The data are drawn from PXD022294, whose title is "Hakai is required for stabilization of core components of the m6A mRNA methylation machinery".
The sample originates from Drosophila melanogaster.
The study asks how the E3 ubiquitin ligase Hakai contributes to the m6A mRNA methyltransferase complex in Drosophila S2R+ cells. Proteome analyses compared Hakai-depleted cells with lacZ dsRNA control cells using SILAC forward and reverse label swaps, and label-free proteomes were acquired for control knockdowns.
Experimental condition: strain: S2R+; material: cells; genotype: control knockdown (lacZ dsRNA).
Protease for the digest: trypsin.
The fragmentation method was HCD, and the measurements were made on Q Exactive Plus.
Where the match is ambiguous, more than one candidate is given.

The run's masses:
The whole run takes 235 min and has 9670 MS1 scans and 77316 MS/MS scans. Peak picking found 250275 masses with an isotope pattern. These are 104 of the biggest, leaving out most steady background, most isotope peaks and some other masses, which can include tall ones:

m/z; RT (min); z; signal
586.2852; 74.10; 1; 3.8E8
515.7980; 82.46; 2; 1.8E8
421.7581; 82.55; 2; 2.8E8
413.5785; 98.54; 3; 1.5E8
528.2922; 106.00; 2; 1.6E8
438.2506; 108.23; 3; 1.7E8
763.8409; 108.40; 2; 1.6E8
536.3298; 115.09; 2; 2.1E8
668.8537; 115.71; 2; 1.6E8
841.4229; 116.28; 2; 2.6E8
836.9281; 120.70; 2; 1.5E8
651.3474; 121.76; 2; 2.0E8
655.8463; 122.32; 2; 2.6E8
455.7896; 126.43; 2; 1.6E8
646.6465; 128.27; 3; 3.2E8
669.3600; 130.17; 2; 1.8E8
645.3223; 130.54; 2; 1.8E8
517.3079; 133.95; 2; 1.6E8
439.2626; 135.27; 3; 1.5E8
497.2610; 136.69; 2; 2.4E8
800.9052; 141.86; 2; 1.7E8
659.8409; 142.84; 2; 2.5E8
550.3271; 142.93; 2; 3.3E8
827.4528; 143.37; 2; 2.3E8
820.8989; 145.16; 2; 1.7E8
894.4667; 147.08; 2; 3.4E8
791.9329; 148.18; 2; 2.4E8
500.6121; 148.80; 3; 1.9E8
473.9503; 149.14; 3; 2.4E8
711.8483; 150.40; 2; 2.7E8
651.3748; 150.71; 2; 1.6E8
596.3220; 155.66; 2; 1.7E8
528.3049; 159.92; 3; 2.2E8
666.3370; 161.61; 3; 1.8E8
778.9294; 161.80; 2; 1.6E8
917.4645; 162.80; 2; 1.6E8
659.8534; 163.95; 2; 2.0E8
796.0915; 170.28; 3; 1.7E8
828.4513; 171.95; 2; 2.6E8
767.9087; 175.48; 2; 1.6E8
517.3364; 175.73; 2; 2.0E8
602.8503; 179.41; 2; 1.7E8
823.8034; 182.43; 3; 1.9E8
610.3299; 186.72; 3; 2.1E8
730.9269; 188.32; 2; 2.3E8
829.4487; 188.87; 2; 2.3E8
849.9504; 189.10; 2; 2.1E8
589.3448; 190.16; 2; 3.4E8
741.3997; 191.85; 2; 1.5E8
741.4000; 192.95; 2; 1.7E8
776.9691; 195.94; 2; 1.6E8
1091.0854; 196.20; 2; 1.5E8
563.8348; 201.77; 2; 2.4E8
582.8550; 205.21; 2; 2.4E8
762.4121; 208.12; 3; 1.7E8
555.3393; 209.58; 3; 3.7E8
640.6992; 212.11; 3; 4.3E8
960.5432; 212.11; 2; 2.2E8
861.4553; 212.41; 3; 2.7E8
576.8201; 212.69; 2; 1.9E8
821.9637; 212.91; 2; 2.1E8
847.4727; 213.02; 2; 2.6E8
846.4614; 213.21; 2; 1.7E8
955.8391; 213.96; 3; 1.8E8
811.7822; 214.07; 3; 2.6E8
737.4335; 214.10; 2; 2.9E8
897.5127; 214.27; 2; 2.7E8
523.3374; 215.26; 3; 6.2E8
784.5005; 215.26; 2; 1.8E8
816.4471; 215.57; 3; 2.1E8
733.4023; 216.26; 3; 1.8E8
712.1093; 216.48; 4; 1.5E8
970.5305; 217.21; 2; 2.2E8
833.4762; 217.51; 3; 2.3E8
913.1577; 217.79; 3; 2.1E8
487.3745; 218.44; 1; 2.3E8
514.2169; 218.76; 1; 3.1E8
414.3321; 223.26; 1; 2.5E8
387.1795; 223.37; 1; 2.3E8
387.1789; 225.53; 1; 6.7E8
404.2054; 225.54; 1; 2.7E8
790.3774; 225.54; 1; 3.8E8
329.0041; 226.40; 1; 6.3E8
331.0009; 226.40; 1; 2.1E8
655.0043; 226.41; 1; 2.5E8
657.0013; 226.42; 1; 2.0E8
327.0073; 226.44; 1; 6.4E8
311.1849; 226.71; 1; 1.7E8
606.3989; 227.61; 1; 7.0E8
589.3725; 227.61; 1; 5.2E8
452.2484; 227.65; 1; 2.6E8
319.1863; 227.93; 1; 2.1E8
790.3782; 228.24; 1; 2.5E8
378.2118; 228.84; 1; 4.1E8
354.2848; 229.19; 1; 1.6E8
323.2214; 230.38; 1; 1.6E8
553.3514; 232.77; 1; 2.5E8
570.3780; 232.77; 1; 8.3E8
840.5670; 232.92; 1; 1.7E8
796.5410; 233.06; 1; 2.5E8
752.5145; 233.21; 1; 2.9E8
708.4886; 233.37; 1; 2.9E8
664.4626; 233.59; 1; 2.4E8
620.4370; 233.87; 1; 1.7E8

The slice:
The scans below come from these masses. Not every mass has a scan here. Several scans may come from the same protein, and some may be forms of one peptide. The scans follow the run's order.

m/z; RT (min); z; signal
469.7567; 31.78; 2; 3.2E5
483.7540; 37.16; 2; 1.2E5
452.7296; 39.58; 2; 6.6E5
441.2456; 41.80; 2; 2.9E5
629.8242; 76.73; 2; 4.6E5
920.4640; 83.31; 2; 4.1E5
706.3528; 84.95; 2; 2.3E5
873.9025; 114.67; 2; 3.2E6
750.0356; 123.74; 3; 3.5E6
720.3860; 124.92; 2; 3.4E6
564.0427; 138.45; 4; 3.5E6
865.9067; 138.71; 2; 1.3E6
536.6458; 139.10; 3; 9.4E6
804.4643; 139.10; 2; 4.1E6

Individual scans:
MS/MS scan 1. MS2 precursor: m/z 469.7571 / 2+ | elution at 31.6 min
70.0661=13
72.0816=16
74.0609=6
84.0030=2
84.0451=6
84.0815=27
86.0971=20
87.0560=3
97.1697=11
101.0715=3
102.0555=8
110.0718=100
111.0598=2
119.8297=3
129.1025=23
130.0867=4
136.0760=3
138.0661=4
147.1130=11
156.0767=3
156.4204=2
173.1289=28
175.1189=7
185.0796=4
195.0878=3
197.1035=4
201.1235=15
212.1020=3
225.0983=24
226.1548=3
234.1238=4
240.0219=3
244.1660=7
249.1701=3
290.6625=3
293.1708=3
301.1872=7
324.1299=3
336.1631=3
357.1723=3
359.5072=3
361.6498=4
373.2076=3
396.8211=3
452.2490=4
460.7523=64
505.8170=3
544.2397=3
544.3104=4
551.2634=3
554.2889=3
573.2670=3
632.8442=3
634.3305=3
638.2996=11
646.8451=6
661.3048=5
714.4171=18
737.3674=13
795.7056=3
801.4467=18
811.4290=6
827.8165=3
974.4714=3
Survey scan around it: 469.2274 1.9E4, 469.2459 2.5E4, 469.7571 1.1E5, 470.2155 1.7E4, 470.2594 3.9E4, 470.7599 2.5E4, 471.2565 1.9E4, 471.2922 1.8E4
Possible identities:
  HSGLGVSGPK, confident, 99%
Peak labels: 70.0661: P immonium, 72.0816: V immonium, 84.0815: K-NH3 immonium, 86.0971: L/I immonium, 110.0718: H immonium, 129.1025: y1-H2O, 130.0867: y1-NH3, 147.1130: y1, 197.1035: a2, 225.0983: b2, 226.1548: y2-H2O, 244.1660: y2, 301.1872: y3, 460.7523: parent-H2O 2+, 544.3104: y6, 714.4171: y8, 801.4467: y9

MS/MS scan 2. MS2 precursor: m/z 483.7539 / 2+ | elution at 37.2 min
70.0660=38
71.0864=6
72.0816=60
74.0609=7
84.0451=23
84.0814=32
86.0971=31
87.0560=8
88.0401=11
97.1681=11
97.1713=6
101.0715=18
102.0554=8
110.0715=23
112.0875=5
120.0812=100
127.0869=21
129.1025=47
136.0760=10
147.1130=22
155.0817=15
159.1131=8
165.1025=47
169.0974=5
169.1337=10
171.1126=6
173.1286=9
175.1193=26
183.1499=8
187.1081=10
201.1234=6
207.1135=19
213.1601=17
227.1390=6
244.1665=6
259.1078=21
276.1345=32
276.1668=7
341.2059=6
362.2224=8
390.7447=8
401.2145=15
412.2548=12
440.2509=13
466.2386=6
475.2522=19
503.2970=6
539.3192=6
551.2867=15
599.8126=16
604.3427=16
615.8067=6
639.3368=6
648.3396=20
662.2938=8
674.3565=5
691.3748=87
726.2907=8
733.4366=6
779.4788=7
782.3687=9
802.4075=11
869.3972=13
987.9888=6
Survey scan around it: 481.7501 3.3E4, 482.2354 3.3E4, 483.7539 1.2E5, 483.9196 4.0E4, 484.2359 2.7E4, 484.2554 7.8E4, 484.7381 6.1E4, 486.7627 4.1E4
Possible identities:
  FQSTQVTR, confident, 98%
Peak labels: 72.0816: V immonium, 74.0609: T immonium, 84.0451: Q-NH3 immonium, 101.0715: Q immonium, 112.0875: R-NH3 immonium, 120.0812: F immonium, 175.1193: y1, 259.1078: b2-NH3, 276.1345: b2, 276.1668: y2, 401.2145: y7-H2O 2+, 503.2970: y4, 604.3427: y5, 691.3748: y6, 802.4075: y7-NH3

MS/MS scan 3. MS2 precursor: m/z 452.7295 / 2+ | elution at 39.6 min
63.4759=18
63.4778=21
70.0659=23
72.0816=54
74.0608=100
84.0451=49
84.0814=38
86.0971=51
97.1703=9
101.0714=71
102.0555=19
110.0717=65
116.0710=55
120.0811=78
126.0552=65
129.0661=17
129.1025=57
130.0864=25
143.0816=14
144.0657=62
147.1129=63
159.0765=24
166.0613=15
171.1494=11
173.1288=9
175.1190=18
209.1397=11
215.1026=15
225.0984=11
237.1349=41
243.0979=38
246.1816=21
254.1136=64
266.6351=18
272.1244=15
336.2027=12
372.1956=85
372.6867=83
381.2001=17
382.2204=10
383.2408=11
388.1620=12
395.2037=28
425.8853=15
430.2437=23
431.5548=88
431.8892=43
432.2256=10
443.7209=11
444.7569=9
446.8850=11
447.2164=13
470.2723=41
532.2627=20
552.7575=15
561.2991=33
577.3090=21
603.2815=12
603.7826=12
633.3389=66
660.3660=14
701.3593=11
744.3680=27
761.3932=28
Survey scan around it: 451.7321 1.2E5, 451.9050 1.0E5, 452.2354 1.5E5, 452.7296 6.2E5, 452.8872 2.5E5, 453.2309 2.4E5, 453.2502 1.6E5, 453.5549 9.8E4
Possible identities:
  (ac)-TQYSHVK, confident, 99%
Peak labels: 72.0816: V immonium, 74.0608: T immonium, 84.0451: Q-NH3 immonium, 84.0814: K-NH3 immonium, 101.0714: Q immonium, 110.0717: H immonium, 116.0710: a1, 129.1025: y1-H2O, 130.0864: y1-NH3, 144.0657: b1, 147.1129: y1, 246.1816: y2, 254.1136: b2-H2O, 272.1244: b2, 372.1956: y6-H2O 2+, 372.6867: y6-NH3 2+, 381.2001: y6 2+, 383.2408: y3, 388.1620: int(YSH), 443.7209: parent-H2O 2+, 470.2723: y4, 633.3389: y5, 744.3680: y6-NH3, 761.3932: y6
Another precursor seems to contribute: RVSSFM(ox)THGYR, charge 3, m/z 452.89; its peaks: 175.1190: y1, 395.2037: y3, 430.2437: b4, 532.2627: y4, 577.3090: b5

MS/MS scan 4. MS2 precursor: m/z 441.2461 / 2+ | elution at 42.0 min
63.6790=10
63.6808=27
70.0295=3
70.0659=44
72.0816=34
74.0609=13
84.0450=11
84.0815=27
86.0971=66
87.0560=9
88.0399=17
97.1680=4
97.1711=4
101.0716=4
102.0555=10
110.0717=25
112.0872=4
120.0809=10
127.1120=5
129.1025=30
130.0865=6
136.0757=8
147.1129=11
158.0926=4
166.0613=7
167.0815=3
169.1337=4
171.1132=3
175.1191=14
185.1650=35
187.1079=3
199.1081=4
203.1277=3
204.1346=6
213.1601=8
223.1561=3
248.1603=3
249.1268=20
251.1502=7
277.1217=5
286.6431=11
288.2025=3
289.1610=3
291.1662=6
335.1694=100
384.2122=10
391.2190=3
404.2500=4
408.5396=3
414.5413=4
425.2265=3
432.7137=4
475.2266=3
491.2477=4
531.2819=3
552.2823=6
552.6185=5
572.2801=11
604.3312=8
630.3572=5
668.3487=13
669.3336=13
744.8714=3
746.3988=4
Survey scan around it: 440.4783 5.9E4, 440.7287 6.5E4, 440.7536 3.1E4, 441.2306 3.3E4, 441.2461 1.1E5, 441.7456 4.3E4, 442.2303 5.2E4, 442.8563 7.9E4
Possible identities:
  IVPPGEGGR, confident, 98%
Peak labels: 70.0659: P immonium, 72.0816: V immonium, 84.0450: E-H2O immonium, 86.0971: L/I immonium, 102.0555: E immonium, 112.0872: R-NH3 immonium, 158.0926: y1-NH3, 175.1191: y1, 185.1650: a2, 213.1601: b2, 286.6431: y6 2+, 289.1610: y3, 335.1694: y7 2+, 475.2266: y5, 572.2801: y6, 669.3336: y7

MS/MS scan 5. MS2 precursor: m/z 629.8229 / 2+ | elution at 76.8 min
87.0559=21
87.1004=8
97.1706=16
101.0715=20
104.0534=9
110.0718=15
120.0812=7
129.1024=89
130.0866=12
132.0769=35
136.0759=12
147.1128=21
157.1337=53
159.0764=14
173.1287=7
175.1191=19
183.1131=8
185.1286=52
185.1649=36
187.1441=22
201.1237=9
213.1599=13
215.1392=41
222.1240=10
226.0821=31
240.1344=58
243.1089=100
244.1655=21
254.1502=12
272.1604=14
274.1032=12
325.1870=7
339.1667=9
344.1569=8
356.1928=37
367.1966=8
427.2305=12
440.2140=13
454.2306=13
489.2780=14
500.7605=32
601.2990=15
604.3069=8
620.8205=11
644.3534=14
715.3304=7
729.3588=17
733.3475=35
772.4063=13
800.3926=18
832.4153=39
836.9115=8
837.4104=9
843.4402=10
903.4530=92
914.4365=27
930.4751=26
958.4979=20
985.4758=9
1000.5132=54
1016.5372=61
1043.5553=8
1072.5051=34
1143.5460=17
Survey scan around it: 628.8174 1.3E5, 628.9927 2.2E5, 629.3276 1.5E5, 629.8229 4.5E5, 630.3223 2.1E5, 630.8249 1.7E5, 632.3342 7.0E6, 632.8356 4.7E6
Possible identities:
  NQIAVEDNSLR, confident, 99%
Peak labels: 87.0559: a1, 101.0715: Q immonium, 175.1191: y1, 226.0821: b2-NH3, 243.1089: b2, 339.1667: b3-NH3, 356.1928: b3, 427.2305: b4, 489.2780: y4, 604.3069: y5, 620.8205: parent-H2O 2+, 715.3304: y6-H2O, 733.3475: y6, 832.4153: y7, 903.4530: y8, 1016.5372: y9
Another precursor seems to contribute: TLISAQANVQGR, charge 2, m/z 629.35; its peaks: 215.1392: b2, 772.4063: y7, 843.4402: y8, 930.4751: y9, 1043.5553: y10

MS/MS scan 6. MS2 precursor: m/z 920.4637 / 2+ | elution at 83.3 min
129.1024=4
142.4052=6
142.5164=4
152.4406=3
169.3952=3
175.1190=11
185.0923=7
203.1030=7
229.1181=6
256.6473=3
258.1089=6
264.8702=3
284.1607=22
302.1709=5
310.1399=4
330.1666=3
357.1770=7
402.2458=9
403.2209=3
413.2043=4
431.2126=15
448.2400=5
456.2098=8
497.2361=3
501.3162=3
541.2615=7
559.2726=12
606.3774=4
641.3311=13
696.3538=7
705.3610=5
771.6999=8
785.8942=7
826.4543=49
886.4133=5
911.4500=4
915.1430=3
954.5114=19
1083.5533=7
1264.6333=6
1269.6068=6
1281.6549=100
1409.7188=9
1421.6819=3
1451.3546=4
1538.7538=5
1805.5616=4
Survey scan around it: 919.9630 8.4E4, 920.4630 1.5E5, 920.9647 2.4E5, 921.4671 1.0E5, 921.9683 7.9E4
Possible identities:
  TTVEQPTEQPNNVNLR, confident, 99%
Peak labels: 175.1190: y1, 185.0923: b2-H2O, 203.1030: b2, 229.1181: int(VE), 258.1089: int(EQ), 284.1607: b3-H2O, 302.1709: b3, 330.1666: int(TVE), 357.1770: int(VEQ), 402.2458: y3, 403.2209: a4, 413.2043: b4-H2O, 431.2126: b4, 456.2098: int(EQPT), 501.3162: y4, 541.2615: b5-H2O, 559.2726: b5, 641.3311: y11 2+, 696.3538: y12-H2O 2+, 705.3610: y12 2+, 826.4543: y7, 886.4133: b8, 911.4500: parent-H2O 2+, 954.5114: y8, 1083.5533: y9, 1264.6333: y11-NH3, 1281.6549: y11, 1409.7188: y12, 1538.7538: y13

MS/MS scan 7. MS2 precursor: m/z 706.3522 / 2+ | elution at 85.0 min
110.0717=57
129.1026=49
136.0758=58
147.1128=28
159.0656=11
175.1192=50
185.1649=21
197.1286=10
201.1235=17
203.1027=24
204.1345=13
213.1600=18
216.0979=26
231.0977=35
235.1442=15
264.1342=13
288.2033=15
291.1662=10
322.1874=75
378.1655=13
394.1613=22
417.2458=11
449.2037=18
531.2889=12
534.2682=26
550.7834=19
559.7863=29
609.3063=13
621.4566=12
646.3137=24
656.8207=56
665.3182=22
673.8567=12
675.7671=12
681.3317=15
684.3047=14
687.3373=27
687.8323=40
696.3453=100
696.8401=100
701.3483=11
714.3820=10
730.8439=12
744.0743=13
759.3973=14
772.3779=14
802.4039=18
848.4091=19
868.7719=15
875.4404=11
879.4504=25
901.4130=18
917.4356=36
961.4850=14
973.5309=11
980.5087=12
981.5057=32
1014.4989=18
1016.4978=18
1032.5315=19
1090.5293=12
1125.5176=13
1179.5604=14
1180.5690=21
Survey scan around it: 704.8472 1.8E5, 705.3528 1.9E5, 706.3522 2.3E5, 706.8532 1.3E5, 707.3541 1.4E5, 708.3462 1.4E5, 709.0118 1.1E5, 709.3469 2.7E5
Possible identities:
  VPNSIETHPDFR, confident, 99%
Peak labels: 110.0717: H immonium, 175.1192: y1, 197.1286: b2, 322.1874: y2, 534.2682: y4, 656.8207: y11 2+, 772.3779: y6, 901.4130: y7, 1014.4989: y8, 1090.5293: b10

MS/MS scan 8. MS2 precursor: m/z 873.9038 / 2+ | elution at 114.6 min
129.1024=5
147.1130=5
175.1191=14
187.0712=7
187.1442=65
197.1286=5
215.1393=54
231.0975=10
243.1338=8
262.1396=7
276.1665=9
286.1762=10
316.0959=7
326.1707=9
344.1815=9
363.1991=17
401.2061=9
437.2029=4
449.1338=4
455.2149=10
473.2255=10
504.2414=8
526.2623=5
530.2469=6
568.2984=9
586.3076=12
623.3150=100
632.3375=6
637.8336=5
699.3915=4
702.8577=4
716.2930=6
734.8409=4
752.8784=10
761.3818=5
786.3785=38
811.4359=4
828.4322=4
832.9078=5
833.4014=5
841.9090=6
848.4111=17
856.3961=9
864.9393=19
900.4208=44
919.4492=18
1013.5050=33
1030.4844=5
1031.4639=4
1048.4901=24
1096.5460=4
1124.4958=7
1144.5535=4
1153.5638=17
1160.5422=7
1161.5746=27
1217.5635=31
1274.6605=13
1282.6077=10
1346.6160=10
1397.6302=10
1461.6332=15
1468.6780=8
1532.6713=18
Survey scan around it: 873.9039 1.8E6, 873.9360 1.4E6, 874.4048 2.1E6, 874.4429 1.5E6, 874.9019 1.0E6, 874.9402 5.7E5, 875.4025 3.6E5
Possible identities:
  TLADEGM(ox)LNYPYSTR, confident, 99%
Peak labels: 175.1191: y1, 187.0712: int(AD), 187.1442: a2, 197.1286: b2-H2O, 215.1393: b2, 276.1665: y2, 286.1762: b3, 363.1991: y3, 401.2061: b4, 449.1338: int(DEGM(ox)), 526.2623: y4, 530.2469: b5, 623.3150: y5, 716.2930: b7-H2O, 786.3785: y6, 841.9090: parent-CH4SO 2+, 900.4208: y7, 1013.5050: y8, 1096.5460: y9-CH4SO, 1124.4958: b10, 1153.5638: y10-CH4SO, 1160.5422: y9, 1217.5635: y10, 1282.6077: y11-CH4SO, 1346.6160: y11, 1397.6302: y12-CH4SO, 1461.6332: y12, 1468.6780: y13-CH4SO, 1532.6713: y13
Another precursor seems to contribute: ELTELLEASEKNQDK, charge 2, m/z 873.94; its peaks: 147.1130: y1, 243.1338: b2, 262.1396: y2, 344.1815: b3, 473.2255: b4, 504.2414: y4, 586.3076: b5, 632.3375: y5, 699.3915: b6, 761.3818: y6, 828.4322: b7, 848.4111: y7, 919.4492: y8, 1048.4901: y9, 1161.5746: y10, 1274.6605: y11

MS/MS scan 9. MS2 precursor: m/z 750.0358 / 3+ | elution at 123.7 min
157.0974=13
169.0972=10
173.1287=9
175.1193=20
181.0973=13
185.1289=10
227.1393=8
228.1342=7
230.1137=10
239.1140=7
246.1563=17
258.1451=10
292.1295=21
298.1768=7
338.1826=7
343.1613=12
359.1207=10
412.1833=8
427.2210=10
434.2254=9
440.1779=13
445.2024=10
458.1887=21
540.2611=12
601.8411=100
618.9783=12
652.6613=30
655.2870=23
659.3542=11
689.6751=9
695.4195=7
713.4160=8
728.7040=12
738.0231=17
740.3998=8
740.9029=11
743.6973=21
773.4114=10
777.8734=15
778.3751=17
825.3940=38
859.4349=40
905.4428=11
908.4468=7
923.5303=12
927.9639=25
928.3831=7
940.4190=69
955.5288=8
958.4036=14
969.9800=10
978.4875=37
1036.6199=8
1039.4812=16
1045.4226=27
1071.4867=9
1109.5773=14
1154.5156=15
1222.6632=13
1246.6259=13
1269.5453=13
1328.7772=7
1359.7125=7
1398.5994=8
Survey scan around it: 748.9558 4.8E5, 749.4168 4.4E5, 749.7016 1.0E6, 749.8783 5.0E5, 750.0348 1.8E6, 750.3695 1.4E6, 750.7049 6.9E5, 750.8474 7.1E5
Possible identities:
  YQTHGDLDDTRLVEGITGEK at M+1, probable, 90%
Peak labels: 258.1451: y2-H2O, 292.1295: b2, 434.2254: y4, 601.8411: y11 2+, 618.9783: y17 3+, 652.6613: y18 3+, 659.3542: y12 2+, 743.6973: parent-H2O 3+, 773.4114: y14 2+, 859.4349: y16 2+, 927.9639: y17 2+, 969.9800: y18-NH3 2+, 978.4875: y18 2+, 1045.4226: b9

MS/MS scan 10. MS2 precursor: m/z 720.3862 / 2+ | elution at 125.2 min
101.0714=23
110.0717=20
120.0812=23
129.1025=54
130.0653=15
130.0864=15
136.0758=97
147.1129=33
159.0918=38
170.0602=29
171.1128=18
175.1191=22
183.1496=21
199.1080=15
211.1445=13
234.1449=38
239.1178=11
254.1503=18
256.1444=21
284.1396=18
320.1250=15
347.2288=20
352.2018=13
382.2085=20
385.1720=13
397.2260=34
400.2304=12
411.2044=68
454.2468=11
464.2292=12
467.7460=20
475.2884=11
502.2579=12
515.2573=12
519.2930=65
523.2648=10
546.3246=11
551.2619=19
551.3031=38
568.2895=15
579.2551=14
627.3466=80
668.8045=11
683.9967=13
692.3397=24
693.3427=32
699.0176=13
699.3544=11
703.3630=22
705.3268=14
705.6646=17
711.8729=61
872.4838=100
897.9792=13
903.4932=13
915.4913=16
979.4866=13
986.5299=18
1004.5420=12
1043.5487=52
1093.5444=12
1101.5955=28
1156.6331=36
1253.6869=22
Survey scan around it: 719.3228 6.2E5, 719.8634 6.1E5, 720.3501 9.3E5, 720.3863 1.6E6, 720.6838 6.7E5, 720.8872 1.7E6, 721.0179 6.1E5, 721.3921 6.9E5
Possible identities:
  WPLGNPTQAQLSK, confident, 99%
Peak labels: 101.0714: Q immonium, 129.1025: y1-H2O, 130.0864: y1-NH3, 147.1129: y1, 159.0918: W immonium, 171.1128: int(LG), 183.1496: int(PL-CO), 199.1080: int(PT), 211.1445: int(PL), 234.1449: y2, 256.1444: a2, 284.1396: b2, 347.2288: y3, 382.2085: int(PLGN), 397.2260: b3, 454.2468: b4, 475.2884: y4, 546.3246: y5, 551.2619: b5-NH3, 568.2895: b5, 627.3466: y12 2+, 711.8729: parent-NH3 2+, 872.4838: y8, 986.5299: y9, 1043.5487: y10, 1093.5444: b10, 1156.6331: y11, 1253.6869: y12

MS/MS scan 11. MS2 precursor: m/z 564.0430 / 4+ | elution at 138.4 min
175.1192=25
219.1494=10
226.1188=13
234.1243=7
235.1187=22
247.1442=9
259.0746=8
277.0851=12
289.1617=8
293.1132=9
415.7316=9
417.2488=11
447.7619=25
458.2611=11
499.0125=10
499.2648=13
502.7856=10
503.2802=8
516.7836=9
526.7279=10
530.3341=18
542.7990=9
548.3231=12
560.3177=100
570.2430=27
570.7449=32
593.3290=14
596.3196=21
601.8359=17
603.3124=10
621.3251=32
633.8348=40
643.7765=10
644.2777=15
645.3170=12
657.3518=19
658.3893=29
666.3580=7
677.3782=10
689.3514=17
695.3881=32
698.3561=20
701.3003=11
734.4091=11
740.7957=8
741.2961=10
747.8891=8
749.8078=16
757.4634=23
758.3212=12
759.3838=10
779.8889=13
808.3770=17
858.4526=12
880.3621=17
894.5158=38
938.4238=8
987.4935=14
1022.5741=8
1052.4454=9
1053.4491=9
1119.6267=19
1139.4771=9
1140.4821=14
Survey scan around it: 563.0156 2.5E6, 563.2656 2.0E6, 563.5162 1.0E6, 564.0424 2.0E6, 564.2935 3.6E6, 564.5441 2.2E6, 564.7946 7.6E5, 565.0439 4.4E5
Possible identities:
  VPHTLFYEM(ox)PQHVQLLER, confident, 99%
Peak labels: 175.1192: y1, 226.1188: int(PQ), 235.1187: int(PH), 259.0746: int(EM(ox)-H2O), 277.0851: int(EM(ox)), 293.1132: int(YE), 417.2488: y3, 447.7619: y7 2+, 499.2648: int(HTLF), 502.7856: y8-H2O 2+, 503.2802: y8-NH3 2+, 530.3341: y4, 548.3231: b5, 560.3177: y9 2+, 596.3196: int(PHTLF), 601.8359: y10-CH4SO 2+, 633.8348: y10 2+, 658.3893: y5, 666.3580: y11-CH4SO 2+, 677.3782: b6-H2O, 689.3514: y11-H2O 2+, 695.3881: b6, 698.3561: y11 2+, 747.8891: y12-CH4SO 2+, 757.4634: y6, 759.3838: int(PHTLFY), 779.8889: y12 2+, 858.4526: b7, 894.5158: y7, 987.4935: b8, 1022.5741: y8, 1119.6267: y9
Another precursor seems to contribute: KLSEYINNFSDEYC(nem)KNR, charge 4, m/z 562.76; its peaks: 289.1617: y2, 458.2611: b4, 621.3251: b5, 645.3170: y4, 734.4091: b6, 808.3770: y5, 1052.4454: y7, 1139.4771: y8

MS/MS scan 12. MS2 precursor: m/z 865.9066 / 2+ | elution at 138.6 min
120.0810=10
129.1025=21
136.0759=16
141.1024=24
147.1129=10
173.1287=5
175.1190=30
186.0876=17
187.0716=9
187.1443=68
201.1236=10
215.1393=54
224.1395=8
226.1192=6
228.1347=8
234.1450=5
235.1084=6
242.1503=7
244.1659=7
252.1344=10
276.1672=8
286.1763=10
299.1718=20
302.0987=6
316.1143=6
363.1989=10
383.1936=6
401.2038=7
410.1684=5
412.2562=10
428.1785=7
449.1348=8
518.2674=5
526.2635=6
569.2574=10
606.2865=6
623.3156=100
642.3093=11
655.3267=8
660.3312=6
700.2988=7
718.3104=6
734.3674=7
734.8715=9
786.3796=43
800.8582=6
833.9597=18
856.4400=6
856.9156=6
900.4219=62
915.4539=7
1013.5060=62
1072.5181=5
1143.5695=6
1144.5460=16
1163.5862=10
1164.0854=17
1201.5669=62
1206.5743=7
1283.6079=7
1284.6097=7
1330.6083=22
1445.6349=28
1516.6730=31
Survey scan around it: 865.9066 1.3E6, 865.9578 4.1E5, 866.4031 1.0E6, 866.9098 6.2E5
Relative to scan 8, the neutral mass is about 15.99 Da lighter. The peaks in common include that scan's y1, y2, y3, y4, y5, y6, y7 and y8. Shifted by that mass: scan 8's y9 to 1144.5460, y10 to 1201.5669, y11 to 1330.6083, y12 to 1445.6349, y13 to 1516.6730.
Possible identities:
  TLADEGMLNYPYSTR, confident, 99%
Peak labels: 136.0759: Y immonium, 175.1190: y1, 187.0716: int(AD), 187.1443: a2, 215.1393: b2, 228.1347: int(LN), 276.1672: y2, 286.1763: b3, 302.0987: int(DEG), 316.1143: int(ADE), 363.1989: y3, 383.1936: b4-H2O, 401.2038: b4, 526.2635: y4, 569.2574: b6-H2O, 606.2865: y5-NH3, 623.3156: y5, 700.2988: b7-H2O, 718.3104: b7, 786.3796: y6, 900.4219: y7, 1013.5060: y8, 1144.5460: y9, 1201.5669: y10, 1330.6083: y11, 1445.6349: y12, 1516.6730: y13

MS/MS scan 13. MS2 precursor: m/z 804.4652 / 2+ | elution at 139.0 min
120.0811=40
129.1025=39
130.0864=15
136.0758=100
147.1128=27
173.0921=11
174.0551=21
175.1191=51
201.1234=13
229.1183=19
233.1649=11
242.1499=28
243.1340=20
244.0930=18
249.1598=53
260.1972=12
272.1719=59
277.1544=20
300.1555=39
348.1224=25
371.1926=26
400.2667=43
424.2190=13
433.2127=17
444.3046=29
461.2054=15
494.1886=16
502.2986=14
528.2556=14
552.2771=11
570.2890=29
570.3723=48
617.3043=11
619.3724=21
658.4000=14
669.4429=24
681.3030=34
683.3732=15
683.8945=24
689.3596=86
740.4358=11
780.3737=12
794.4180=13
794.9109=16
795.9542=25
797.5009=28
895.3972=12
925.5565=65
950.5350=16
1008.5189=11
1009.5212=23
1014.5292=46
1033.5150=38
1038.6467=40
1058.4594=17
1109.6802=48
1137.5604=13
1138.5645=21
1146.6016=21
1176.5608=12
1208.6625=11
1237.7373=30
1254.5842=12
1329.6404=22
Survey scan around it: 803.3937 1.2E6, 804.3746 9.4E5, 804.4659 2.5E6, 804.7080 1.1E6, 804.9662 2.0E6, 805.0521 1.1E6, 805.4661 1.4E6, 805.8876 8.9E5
Possible identities:
  GALEQAIQQVGIKPR, confident, 99%
Peak labels: 175.1191: y1, 242.1499: b3, 272.1719: y2, 371.1926: b4, 400.2667: y3, 552.2771: b6-H2O, 570.2890: b6, 570.3723: y5, 619.3724: y11 2+, 669.4429: y6, 683.3732: b7, 683.8945: y12 2+, 740.4358: y13 2+, 795.9542: parent-NH3 2+, 797.5009: y7, 925.5565: y8, 1038.6467: y9, 1109.6802: y10, 1208.6625: b12, 1237.7373: y11

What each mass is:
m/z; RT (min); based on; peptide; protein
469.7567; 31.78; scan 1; HSGLGVSGPK; c12.2
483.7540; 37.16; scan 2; FQSTQVTR; oys
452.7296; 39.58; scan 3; (ac)-TQYSHVK; Unc50
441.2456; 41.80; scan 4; IVPPGEGGR; c12.2
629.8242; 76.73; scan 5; NQIAVEDNSLR; c12.2
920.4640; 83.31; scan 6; TTVEQPTEQPNNVNLR; oys
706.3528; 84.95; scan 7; VPNSIETHPDFR; c12.2
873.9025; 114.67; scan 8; TLADEGM(ox)LNYPYSTR; c12.2
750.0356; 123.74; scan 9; YQTHGDLDDTRLVEGITGEK at M+1; c12.2
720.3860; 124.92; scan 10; WPLGNPTQAQLSK; c12.2
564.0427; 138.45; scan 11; VPHTLFYEM(ox)PQHVQLLER; c12.2
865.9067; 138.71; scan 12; TLADEGMLNYPYSTR; c12.2
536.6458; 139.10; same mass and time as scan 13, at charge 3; GALEQAIQQVGIKPR; c12.2
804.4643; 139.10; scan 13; GALEQAIQQVGIKPR; c12.2

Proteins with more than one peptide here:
- Scans 1, 4, 5, 7, 8, 9, 10, 11, 12 and 13: 9 peptides of von Willebrand factor A domain-containing protein 8 (c12.2, M9PHH0). These scans cover residues 691-705, 714-724, 730-760, 871-891, 957-971, 1042-1051 and 1172-1191 of its 1403 residues.
- Scans 2 and 6: 2 peptides of Lysophospholipid acyltransferase 6 (oys, Q6NN55). These scans cover residues 412-419 and 547-562 of its 722 residues.